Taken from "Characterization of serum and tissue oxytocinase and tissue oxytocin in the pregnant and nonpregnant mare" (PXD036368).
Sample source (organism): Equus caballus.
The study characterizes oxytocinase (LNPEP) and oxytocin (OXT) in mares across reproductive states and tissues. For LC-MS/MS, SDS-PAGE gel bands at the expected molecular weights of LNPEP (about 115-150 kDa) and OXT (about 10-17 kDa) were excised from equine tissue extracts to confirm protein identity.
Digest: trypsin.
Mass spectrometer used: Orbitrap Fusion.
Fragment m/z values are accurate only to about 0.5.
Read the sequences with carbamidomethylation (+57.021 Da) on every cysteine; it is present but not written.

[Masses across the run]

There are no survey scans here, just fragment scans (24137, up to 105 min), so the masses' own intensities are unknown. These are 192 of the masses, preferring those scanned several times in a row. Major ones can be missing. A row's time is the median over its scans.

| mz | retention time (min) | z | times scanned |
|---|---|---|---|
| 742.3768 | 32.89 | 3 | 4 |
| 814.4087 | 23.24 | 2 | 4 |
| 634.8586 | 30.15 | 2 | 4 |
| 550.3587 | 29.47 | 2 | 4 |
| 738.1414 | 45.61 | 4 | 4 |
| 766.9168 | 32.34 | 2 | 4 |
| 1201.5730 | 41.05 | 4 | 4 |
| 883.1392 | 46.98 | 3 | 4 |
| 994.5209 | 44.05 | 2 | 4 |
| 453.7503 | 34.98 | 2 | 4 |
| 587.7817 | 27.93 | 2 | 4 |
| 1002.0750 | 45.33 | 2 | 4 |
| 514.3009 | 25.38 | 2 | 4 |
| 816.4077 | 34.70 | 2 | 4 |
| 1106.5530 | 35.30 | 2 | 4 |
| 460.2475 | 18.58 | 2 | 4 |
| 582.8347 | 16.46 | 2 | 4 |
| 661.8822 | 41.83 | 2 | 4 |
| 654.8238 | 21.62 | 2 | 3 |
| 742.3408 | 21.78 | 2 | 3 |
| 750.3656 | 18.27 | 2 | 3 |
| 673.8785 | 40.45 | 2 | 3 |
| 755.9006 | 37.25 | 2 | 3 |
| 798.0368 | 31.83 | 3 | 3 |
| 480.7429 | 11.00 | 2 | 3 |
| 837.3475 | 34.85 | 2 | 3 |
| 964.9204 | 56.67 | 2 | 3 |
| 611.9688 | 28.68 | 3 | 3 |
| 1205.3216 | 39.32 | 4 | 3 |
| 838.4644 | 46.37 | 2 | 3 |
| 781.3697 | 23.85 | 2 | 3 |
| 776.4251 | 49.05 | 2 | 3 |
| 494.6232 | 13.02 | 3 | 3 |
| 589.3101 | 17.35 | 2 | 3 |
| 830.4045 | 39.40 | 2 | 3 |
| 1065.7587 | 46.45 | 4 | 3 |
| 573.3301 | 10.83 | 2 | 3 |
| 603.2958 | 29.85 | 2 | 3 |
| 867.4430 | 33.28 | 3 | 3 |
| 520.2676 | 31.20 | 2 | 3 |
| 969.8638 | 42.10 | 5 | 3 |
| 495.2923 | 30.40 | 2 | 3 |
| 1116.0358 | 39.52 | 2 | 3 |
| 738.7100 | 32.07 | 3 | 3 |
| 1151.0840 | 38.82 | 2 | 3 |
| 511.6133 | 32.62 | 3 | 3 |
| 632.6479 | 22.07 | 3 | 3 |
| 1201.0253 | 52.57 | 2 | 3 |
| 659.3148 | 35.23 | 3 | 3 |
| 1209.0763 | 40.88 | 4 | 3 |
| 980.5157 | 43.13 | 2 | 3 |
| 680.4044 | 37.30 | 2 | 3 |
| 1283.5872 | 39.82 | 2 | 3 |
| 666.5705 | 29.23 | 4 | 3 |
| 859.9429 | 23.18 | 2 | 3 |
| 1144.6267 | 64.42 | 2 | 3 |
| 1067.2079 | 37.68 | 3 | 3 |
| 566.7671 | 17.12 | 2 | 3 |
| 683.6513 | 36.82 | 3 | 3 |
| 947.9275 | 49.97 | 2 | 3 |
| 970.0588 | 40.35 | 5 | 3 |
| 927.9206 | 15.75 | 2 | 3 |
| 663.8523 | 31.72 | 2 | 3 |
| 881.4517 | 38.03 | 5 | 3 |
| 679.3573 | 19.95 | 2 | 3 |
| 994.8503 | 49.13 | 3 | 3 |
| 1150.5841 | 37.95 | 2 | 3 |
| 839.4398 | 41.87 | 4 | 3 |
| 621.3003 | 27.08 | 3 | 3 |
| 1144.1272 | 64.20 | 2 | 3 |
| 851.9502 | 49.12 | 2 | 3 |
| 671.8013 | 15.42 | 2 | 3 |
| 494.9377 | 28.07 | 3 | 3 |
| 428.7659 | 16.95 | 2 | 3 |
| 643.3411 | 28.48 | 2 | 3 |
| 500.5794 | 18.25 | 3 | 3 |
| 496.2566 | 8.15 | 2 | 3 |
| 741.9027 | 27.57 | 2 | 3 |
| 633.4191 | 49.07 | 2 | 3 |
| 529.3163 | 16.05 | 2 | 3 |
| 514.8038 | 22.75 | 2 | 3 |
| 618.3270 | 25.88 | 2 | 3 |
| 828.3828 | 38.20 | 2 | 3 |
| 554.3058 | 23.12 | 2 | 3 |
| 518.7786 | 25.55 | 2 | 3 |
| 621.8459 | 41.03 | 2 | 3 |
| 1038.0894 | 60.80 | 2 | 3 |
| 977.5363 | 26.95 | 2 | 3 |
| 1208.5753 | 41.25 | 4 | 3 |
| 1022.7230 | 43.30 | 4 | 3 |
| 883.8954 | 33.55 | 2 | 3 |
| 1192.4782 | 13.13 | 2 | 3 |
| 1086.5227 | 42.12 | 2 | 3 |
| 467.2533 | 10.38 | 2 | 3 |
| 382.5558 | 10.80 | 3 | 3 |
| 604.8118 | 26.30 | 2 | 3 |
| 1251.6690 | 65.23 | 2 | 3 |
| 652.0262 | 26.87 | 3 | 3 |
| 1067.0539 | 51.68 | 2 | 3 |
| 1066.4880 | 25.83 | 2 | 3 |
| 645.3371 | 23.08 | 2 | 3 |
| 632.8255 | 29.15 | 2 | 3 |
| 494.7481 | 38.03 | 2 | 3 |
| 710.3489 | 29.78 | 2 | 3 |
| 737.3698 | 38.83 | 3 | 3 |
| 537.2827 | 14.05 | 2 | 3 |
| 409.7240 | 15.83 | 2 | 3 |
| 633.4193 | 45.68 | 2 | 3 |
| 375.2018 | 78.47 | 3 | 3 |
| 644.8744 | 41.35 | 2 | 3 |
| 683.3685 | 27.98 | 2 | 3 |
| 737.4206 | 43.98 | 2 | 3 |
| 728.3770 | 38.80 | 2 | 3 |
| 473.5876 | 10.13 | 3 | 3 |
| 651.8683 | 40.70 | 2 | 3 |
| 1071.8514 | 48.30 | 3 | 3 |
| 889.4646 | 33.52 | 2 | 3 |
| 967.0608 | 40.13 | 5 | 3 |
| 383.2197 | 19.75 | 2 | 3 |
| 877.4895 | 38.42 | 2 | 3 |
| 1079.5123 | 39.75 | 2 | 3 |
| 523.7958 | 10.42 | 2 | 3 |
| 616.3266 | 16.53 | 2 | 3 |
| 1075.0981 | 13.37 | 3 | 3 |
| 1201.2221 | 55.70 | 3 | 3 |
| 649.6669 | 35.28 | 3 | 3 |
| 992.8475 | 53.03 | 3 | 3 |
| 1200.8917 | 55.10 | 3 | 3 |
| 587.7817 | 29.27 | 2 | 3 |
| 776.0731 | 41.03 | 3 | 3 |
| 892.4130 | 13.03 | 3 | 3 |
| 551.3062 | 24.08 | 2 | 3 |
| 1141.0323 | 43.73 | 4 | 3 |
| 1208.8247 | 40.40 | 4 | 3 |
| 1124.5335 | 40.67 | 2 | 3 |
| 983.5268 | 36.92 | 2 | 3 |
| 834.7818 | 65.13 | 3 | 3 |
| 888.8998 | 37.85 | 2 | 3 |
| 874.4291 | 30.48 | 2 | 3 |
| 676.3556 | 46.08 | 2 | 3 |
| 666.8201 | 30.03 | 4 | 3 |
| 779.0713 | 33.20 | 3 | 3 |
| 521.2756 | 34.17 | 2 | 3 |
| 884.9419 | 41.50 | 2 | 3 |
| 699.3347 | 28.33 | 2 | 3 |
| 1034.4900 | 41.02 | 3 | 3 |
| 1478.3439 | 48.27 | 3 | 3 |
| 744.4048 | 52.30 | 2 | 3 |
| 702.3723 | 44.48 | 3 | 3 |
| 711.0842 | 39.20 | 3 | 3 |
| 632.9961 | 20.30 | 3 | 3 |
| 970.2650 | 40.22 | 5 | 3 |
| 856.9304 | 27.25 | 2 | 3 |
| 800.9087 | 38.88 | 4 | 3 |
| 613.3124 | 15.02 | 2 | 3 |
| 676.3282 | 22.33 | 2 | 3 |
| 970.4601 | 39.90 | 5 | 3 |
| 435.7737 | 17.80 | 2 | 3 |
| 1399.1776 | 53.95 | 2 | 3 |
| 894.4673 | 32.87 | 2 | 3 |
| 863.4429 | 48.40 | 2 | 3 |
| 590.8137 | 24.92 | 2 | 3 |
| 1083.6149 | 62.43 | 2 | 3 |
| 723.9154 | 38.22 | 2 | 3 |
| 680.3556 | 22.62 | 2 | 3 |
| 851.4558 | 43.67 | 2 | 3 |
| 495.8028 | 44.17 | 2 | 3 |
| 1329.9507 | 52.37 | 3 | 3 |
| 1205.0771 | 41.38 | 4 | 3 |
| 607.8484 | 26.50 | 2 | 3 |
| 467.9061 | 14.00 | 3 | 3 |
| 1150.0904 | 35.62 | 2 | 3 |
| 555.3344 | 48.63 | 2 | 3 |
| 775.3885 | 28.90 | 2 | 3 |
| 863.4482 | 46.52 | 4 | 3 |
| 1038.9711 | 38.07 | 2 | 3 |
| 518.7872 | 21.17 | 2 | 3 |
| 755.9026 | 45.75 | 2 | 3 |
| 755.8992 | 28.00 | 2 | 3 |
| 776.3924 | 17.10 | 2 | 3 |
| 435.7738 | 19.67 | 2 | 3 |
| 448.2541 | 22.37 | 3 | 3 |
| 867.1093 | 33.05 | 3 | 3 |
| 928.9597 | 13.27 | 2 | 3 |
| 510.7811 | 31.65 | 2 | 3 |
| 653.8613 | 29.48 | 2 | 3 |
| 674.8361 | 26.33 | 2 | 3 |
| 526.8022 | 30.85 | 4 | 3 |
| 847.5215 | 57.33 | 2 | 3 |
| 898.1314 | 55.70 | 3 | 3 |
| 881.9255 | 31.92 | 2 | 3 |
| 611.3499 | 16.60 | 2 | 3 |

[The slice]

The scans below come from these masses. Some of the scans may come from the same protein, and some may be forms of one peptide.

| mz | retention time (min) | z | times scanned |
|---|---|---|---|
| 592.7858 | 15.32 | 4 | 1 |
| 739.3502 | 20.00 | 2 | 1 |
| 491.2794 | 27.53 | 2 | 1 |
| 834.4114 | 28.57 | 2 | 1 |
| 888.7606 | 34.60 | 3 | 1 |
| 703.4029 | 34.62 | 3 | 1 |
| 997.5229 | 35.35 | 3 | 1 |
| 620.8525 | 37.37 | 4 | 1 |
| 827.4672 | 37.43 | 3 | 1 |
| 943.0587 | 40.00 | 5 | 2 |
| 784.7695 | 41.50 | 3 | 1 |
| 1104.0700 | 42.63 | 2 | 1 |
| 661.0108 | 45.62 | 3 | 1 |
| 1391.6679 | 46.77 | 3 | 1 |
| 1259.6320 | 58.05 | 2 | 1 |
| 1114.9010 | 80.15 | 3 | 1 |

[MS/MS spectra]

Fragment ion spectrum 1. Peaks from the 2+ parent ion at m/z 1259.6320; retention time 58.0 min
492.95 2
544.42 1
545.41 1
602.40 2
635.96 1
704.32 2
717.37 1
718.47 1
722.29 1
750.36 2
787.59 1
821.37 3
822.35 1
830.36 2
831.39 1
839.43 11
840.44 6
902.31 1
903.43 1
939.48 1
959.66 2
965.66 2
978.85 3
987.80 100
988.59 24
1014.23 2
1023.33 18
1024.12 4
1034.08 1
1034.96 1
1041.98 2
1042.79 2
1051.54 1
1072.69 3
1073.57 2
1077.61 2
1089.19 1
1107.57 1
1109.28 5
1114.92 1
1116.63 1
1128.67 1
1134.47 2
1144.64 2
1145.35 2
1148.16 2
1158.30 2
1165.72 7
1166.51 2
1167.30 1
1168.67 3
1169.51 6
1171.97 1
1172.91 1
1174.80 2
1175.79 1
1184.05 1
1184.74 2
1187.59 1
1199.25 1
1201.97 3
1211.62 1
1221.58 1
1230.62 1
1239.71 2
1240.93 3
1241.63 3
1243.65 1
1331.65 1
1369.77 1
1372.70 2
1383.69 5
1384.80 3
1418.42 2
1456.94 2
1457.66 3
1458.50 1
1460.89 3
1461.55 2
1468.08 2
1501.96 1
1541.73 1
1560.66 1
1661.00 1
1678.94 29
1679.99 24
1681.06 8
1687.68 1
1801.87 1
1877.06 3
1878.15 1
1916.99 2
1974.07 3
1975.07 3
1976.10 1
Peak identities: nothing assigned
Candidates, best first: none found

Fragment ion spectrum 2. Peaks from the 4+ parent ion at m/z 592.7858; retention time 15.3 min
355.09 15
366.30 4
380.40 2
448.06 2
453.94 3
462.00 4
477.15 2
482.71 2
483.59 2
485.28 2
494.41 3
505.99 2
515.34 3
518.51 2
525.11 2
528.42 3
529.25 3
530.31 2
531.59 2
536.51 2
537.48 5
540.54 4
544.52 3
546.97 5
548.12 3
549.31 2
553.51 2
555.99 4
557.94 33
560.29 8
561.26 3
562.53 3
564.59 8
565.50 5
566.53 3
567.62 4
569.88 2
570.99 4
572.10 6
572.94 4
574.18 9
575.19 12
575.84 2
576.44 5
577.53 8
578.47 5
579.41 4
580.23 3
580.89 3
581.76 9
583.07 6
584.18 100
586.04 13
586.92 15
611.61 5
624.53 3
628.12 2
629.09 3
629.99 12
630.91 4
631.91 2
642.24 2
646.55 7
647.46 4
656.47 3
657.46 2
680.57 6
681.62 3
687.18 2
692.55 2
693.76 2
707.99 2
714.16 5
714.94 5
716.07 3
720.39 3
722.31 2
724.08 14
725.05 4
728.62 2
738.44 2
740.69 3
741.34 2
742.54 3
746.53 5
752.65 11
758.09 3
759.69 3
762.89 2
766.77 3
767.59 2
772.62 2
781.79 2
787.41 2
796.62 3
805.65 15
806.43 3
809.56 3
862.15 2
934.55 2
Peak identities: 557.94 is y10^2, 586.04 is y11^2, 629.99 is y12^2, 724.08 is y14^2, 805.65 is y15^2, 575.19 is y16^3, 752.65 is y21^3
Candidates, best first:
1) IPAHQVLYSTSGEDASGKYCGK (0.95)

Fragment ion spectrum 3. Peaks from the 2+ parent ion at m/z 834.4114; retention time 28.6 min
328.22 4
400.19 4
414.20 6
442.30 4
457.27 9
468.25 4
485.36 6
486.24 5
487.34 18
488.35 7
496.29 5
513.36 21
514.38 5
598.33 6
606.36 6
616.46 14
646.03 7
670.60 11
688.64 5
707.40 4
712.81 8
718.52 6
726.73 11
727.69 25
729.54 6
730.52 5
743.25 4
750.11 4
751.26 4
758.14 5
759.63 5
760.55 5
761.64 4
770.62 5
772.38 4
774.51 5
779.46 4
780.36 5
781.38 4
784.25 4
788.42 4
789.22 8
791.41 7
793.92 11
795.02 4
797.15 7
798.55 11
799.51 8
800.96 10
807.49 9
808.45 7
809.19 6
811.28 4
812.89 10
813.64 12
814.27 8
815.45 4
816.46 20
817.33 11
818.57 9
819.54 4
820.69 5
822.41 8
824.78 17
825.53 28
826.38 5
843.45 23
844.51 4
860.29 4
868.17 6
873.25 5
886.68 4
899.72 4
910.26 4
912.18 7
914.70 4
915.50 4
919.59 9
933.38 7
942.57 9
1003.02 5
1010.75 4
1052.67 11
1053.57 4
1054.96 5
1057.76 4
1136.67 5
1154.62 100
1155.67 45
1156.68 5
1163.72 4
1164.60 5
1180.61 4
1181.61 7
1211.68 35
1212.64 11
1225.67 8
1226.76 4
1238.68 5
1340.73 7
Peak identities: nothing assigned
Candidates, best first: no reliable match

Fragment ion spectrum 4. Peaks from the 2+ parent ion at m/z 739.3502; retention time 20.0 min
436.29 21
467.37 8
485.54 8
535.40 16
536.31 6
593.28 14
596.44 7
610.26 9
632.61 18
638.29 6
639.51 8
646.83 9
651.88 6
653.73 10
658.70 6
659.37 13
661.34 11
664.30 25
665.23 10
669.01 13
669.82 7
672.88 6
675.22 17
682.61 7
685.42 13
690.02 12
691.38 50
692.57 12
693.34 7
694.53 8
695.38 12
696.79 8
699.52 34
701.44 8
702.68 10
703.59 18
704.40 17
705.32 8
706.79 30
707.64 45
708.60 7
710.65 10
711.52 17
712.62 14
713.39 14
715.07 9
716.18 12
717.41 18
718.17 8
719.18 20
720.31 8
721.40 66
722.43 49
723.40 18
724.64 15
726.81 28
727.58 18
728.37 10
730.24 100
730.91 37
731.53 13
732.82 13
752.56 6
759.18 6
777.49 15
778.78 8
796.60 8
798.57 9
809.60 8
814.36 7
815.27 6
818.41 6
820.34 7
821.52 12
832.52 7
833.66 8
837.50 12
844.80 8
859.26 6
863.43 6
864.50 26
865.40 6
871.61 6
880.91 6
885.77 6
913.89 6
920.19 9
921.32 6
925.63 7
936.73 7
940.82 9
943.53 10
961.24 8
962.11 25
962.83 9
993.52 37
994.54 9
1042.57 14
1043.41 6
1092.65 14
Peak identities: 436.29 is y3, 535.40 is y4, 664.30 is y5, 777.49 is y6, 864.50 is y7, 993.52 is y8, 1092.65 is y9, 701.44 is b8, 814.36 is b9, 943.53 is b10, 1042.57 is b11, 467.37 is b6-H2O, 730.24 is prec-H2O^2, 536.31 is y4 isotope, 665.23 is y5 isotope, 865.40 is y7 isotope, 994.54 is y8 isotope, 1043.41 is b11 isotope
Candidates, best first:
1) GPSGSVESLEVTCR (0.99)

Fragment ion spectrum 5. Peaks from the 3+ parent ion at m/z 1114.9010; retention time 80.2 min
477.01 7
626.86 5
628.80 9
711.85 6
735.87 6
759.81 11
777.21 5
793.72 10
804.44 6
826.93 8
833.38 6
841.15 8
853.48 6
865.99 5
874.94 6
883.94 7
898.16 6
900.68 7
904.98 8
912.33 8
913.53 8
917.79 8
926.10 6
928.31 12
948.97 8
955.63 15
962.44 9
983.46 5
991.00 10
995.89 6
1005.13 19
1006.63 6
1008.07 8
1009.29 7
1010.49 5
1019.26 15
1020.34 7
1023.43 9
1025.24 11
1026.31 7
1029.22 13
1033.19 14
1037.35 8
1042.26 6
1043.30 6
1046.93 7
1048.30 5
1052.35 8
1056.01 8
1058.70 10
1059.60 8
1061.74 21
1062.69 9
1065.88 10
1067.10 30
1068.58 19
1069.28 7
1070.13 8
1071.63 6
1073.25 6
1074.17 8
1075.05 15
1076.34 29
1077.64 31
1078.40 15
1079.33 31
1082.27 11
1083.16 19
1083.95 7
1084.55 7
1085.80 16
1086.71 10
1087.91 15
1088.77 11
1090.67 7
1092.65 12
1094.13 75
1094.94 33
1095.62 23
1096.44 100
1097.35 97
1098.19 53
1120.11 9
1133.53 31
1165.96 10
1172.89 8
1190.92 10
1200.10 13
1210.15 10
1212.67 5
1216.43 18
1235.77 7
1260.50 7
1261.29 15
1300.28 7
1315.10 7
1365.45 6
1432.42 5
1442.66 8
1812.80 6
Peak identities: nothing assigned
Candidates, best first: unknown

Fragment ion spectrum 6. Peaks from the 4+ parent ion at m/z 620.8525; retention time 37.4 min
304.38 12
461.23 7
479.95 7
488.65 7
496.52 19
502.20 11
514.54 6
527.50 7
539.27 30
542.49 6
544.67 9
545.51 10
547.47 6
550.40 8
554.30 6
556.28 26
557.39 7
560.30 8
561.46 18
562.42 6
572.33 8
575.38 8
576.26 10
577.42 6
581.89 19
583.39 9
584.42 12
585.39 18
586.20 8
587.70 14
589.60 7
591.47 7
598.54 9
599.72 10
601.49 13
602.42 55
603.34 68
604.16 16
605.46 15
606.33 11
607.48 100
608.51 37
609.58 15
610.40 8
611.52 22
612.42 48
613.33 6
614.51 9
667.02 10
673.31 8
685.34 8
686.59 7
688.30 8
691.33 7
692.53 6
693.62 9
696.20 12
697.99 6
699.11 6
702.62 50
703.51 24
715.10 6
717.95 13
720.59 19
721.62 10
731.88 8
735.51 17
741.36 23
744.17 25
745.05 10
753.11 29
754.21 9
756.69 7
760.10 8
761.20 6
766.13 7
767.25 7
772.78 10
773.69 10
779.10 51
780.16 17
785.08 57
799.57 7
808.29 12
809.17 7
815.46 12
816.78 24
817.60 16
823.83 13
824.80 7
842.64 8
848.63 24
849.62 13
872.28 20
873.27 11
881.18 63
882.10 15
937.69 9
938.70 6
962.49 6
Peak identities: 607.48 is y5, 720.59 is y6, 848.63 is y7, 696.20 is y12^2, 785.08 is y21^3, 572.33 is b6, 686.59 is b7, 815.46 is b8, 962.49 is b9, 667.02 is b12^2, 702.62 is b13^2, 753.11 is b14^2, 881.18 is b16^2, 937.69 is b17^2, 779.10 is b21^3, 608.51 is y5 isotope, 721.62 is y6 isotope, 849.62 is y7 isotope
Candidates, best first:
1) KGSLSVNEFKELATQQLPHLLK (0.99)

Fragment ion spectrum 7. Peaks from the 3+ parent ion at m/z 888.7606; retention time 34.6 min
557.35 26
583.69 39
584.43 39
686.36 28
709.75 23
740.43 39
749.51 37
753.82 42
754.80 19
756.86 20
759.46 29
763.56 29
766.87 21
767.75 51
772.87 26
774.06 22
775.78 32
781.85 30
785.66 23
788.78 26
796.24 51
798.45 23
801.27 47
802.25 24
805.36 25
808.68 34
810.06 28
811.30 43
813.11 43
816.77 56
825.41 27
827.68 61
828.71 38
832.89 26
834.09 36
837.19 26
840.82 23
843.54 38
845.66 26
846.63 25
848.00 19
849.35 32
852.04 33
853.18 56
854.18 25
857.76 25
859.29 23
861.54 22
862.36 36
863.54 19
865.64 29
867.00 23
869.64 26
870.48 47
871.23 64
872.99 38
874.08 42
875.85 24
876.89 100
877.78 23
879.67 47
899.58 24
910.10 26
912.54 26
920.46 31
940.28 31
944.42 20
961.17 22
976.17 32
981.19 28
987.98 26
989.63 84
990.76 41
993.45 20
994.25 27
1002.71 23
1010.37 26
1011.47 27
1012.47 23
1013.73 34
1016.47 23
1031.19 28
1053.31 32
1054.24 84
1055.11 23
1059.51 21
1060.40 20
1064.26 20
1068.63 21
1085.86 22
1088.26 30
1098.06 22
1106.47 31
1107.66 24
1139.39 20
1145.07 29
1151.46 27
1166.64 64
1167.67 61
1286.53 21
Peak identities: 557.35 is y5, 686.36 is y6, 899.58 is y8, 1166.64 is y11, 976.17 is y19^2, 749.51 is b14^2, 989.63 is b19^2, 1054.24 is b20^2, 940.28 is b18^2 or y18^2
Candidates, best first:
1) M[+15.9949]EGEIHAPDVDISSPGINVEGPDIR at M+1 (0.65)

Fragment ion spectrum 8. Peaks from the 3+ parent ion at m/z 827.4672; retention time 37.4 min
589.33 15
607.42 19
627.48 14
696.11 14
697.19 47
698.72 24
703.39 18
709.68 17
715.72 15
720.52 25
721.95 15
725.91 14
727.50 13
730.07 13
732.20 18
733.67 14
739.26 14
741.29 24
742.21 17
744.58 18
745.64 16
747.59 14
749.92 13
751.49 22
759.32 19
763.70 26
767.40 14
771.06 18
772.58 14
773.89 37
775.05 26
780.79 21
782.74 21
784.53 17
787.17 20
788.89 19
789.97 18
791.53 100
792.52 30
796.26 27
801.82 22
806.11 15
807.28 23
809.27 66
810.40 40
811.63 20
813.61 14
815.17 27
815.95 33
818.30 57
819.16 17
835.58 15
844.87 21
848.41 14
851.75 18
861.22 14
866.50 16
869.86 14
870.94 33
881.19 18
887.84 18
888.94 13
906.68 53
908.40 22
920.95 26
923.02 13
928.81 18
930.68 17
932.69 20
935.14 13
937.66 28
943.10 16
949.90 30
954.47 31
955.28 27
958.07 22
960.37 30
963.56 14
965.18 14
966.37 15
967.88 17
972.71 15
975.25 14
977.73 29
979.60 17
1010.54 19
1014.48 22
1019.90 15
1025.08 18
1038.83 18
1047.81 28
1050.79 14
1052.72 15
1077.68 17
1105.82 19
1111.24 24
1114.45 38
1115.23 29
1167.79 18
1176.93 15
The same neutral mass as scan 6, at another charge and at about the same time. Shared peaks include scan 6's b16^2, b17^2, y5, y6, y7 and y12^2.
Peak identities: 607.42 is y5, 720.52 is y6, 848.41 is y7, 1077.68 is y9, 696.11 is y12^2, 1176.93 is y21^2, 881.19 is b16^2, 937.66 is b17^2, 1111.24 is b20^2, 1167.79 is b21^2 or y21-H2O^2
Candidates, best first:
1) KGSLSVNEFKELATQQLPHLLK (0.90)

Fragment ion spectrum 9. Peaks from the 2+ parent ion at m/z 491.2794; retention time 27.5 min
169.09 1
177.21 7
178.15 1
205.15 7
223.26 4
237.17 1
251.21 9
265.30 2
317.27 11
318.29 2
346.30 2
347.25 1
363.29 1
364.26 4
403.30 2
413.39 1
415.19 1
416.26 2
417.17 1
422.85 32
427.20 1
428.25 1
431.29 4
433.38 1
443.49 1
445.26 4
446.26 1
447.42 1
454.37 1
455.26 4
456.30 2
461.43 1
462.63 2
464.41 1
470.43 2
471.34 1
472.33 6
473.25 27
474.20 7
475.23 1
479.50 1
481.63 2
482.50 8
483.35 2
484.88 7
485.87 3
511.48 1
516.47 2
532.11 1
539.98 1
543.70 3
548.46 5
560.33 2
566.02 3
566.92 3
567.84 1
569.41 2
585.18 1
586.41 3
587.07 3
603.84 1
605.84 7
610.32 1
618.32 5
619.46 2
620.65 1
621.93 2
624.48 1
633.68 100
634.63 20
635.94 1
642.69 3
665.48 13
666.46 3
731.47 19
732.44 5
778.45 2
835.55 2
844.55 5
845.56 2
Peak identities: 317.27 is y3, 618.32 is y5, 731.47 is y6, 844.55 is y7, 422.85 is y7^2, 251.21 is b2, 364.26 is b3, 665.48 is b5, 223.26 is a2, 482.50 is prec-H2O^2, 619.46 is y5 isotope, 666.46 is b5 isotope, 732.44 is y6 isotope, 845.56 is y7 isotope
Candidates, best first:
1) HLIWDLGK (0.99)

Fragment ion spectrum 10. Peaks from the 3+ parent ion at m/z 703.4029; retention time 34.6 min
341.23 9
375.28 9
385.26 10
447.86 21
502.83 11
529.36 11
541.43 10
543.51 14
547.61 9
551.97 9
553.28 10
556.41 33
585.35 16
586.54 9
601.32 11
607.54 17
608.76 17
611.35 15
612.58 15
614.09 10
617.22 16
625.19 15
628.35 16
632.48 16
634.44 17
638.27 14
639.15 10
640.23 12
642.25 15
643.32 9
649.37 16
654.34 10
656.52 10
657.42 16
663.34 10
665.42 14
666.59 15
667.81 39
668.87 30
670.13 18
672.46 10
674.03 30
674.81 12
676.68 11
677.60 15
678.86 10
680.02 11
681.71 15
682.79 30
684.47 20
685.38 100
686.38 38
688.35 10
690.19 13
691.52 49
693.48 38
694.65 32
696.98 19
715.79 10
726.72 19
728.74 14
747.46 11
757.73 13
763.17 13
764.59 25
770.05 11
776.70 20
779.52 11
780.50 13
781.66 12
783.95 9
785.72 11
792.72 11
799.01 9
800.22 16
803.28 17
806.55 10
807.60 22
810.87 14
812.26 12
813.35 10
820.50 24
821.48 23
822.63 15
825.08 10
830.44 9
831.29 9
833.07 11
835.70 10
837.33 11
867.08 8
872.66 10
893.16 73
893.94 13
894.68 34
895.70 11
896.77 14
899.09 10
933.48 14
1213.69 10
Peak identities: nothing assigned
Candidates, best first: no reliable match

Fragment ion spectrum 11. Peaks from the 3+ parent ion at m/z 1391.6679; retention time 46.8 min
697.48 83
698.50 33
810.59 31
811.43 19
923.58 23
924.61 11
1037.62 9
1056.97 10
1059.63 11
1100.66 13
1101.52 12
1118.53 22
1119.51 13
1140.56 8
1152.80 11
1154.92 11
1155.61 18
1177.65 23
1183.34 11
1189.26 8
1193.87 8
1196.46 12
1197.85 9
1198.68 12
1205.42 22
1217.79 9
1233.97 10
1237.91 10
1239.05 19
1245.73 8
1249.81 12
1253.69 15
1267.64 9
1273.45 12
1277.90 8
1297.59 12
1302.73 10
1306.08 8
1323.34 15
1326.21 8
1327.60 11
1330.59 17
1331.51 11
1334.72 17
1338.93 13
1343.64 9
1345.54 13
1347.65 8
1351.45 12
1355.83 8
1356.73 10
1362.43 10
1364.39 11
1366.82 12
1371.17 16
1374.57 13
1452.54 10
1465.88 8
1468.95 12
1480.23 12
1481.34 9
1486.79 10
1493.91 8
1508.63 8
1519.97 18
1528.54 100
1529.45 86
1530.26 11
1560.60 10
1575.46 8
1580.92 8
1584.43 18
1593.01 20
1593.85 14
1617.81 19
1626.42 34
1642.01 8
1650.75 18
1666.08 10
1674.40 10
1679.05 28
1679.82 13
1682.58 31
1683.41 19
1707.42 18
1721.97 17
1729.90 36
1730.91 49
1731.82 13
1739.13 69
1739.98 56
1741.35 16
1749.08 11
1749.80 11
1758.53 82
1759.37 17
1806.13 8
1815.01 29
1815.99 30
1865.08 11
Peak identities: 697.48 is y7, 810.59 is y8, 923.58 is y9, 1237.91 is y12, 1366.82 is y13, 1465.88 is y14, 1580.92 is y15, 1253.69 is y23^2, 1528.54 is y28^2, 1593.01 is y29^2, 1118.53 is b11, 1468.95 is b27^2, 1682.58 is b31^2, 1739.13 is b32^2, 698.50 is y7 isotope, 811.43 is y8 isotope, 924.61 is y9 isotope, 1119.51 is b11 isotope
Candidates, best first:
1) VSM[+15.9949]LVLGTGDEPPPEEQNHDNDSDDVESNLLLPAGIALR (0.90)

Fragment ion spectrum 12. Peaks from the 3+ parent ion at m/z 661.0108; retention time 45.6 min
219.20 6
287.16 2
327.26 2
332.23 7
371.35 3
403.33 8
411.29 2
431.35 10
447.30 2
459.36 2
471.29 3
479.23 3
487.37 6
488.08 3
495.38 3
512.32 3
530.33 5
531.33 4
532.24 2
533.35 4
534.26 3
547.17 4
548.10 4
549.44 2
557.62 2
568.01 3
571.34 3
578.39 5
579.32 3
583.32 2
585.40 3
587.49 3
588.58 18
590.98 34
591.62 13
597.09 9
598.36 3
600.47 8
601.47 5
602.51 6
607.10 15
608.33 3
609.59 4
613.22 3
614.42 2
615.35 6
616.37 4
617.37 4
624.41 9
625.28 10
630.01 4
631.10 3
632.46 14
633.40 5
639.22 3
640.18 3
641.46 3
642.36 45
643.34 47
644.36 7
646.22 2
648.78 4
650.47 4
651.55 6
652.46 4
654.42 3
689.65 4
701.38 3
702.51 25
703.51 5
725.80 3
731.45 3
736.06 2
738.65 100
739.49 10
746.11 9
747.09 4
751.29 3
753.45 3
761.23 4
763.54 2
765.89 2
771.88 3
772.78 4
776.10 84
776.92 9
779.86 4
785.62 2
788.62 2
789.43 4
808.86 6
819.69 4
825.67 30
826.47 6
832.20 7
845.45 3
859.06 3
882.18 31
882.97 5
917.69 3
Peak identities: 597.09 is y9^2, 702.51 is y11^2, 776.10 is y12^2, 825.67 is y13^2, 882.18 is y14^2, 219.20 is b2, 332.23 is b3, 431.35 is b4, 578.39 is b5, 403.33 is a4, 588.58 is y14^3 or y9-H2O^2, 579.32 is b5 isotope
Candidates, best first:
1) FALVFPLM[+15.9949]YHTWNGIR (0.70)

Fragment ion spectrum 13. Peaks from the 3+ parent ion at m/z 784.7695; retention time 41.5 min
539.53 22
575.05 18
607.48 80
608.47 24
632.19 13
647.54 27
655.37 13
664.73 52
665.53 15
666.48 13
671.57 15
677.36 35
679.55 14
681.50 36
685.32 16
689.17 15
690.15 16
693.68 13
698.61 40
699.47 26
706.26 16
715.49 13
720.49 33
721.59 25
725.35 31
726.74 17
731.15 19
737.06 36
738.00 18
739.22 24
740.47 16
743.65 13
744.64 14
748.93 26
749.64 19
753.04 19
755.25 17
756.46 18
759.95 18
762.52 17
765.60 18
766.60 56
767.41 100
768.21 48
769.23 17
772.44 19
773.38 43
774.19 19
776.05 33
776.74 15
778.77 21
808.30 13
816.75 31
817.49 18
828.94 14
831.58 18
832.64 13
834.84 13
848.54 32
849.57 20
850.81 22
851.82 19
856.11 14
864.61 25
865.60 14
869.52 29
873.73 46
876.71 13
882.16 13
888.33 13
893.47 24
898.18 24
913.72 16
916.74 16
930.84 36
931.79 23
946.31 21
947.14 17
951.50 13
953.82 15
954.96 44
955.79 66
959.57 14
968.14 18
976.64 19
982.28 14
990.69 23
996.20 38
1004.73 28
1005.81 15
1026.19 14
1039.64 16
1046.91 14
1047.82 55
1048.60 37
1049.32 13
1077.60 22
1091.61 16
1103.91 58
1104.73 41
Compared with scan 8, this peptide measures about 128.09 Da lighter. The peaks in common include that scan's y5, y6, y7 and y9. Moved by the same mass, divided by the ion's charge: scan 8's b17^2 to 873.73 (b16^2 here).
Peak identities: 607.48 is y5, 720.49 is y6, 848.54 is y7, 976.64 is y8, 1077.60 is y9, 575.05 is y10^2, 898.18 is y15^2, 954.96 is y16^2, 1004.73 is y17^2, 737.06 is y19^3, 1091.61 is b10, 689.17 is b13^2, 753.04 is b14^2, 873.73 is b16^2, 990.69 is b18^2, 698.61 is b19^3, 1103.91 is b20^2, 608.47 is y5 isotope, 849.57 is y7 isotope
Candidates, best first:
1) GSLSVNEFKELATQQLPHLLK (0.99)

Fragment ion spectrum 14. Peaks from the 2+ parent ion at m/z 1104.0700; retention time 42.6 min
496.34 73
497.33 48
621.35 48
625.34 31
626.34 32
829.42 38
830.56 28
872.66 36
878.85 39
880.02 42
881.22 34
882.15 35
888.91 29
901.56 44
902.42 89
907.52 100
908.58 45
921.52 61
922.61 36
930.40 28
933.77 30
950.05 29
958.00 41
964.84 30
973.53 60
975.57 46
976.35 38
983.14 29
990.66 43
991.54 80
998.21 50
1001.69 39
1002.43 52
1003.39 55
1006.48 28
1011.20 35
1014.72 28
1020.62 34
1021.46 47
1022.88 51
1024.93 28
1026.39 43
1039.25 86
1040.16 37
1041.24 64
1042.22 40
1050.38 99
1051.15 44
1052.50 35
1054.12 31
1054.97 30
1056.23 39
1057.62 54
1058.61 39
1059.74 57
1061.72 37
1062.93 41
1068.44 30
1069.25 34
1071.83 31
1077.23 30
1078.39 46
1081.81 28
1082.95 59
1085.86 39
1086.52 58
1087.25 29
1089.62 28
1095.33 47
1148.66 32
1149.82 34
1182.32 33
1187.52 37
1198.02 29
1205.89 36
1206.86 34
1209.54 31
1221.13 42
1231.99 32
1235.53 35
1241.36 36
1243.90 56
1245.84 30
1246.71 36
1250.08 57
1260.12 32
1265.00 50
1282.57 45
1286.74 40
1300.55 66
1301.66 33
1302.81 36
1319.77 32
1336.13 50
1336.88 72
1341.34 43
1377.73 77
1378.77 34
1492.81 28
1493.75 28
Peak identities: 621.35 is y5, 921.52 is y8, 1020.62 is y9, 1148.66 is y10, 1377.73 is y12, 1492.81 is y13, 998.21 is y17^2, 1187.52 is b10, 1286.74 is b11, 1095.33 is prec-H2O^2, 922.61 is y8 isotope, 1378.77 is y12 isotope, 1493.75 is y13 isotope
Candidates, best first:
1) VIIELFDNDQVGKDEFLGR (0.90)

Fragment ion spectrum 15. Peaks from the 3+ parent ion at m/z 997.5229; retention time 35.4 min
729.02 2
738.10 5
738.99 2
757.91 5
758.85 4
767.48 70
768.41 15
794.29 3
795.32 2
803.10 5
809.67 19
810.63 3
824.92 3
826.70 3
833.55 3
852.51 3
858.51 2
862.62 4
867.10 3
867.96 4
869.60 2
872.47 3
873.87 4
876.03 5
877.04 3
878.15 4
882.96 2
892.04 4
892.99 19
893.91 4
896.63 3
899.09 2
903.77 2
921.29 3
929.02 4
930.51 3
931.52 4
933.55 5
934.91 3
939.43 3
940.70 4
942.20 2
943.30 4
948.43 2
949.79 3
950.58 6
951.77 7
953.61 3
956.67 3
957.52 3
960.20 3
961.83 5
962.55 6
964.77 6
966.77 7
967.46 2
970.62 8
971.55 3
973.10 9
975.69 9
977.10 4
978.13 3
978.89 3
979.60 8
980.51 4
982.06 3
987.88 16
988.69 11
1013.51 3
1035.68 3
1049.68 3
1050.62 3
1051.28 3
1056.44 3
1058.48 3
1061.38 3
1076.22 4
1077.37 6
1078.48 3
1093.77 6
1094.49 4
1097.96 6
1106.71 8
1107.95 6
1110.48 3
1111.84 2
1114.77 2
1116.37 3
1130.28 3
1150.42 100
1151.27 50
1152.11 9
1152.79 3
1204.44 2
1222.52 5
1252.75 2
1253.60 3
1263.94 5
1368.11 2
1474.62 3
Peak identities: nothing assigned
Candidates, best first: unknown

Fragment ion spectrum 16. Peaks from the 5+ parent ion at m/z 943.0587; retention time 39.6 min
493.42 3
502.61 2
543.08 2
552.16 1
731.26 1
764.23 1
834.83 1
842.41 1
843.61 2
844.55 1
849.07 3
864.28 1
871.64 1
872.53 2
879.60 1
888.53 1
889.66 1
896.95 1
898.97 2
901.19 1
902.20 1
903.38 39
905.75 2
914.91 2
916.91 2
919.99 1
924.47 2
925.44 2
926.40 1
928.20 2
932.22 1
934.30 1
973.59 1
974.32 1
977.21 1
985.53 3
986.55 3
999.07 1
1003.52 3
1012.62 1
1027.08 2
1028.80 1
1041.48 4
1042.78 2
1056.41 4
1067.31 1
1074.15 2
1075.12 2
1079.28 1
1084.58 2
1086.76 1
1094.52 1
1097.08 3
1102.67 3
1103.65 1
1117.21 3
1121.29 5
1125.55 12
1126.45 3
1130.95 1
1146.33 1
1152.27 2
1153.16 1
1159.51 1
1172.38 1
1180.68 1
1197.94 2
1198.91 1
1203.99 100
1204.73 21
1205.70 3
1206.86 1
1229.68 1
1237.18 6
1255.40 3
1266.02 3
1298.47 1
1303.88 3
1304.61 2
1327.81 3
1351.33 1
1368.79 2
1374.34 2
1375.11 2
Peak identities: nothing assigned
Candidates, best first: no confident match

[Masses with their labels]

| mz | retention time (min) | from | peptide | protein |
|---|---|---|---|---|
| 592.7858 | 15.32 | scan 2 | IPAHQVLYSTSGEDASGKYCGK | MYOF |
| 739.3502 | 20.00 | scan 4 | GPSGSVESLEVTCR | QARS1 |
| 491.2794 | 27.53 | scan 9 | HLIWDLGK | SDHC |
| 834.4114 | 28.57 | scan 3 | no label | - |
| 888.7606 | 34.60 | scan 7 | M[+15.9949]EGEIHAPDVDISSPGINVEGPDIR at M+1 (uncertain) | AHNAK, if the peptide is right |
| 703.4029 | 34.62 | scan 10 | no label | - |
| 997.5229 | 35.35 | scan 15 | no label | - |
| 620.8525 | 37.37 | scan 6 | KGSLSVNEFKELATQQLPHLLK | S100A13 |
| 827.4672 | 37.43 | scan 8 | KGSLSVNEFKELATQQLPHLLK | S100A13 |
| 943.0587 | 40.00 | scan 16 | no label | - |
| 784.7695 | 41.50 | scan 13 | GSLSVNEFKELATQQLPHLLK | S100A13 |
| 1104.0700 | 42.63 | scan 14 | VIIELFDNDQVGKDEFLGR | MYOF |
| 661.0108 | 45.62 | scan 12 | FALVFPLM[+15.9949]YHTWNGIR (uncertain) | SDHC, if the peptide is right |
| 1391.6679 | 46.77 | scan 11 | VSM[+15.9949]LVLGTGDEPPPEEQNHDNDSDDVESNLLLPAGIALR | MYOF |
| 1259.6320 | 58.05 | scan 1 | no label | - |
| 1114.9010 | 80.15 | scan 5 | no label | - |

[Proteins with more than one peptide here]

- Scans 2, 11 and 14: 3 peptides of Myoferlin (MYOF, A0A9L0RZW6). These scans cover residues 351-389, 824-845 and 1244-1262 of its 2094 residues.
- Scans 6, 8 and 13: 2 peptides of Protein S100-A13 (S100A13, F6YZ13). These scans cover residues 170-191 of its 238 residues.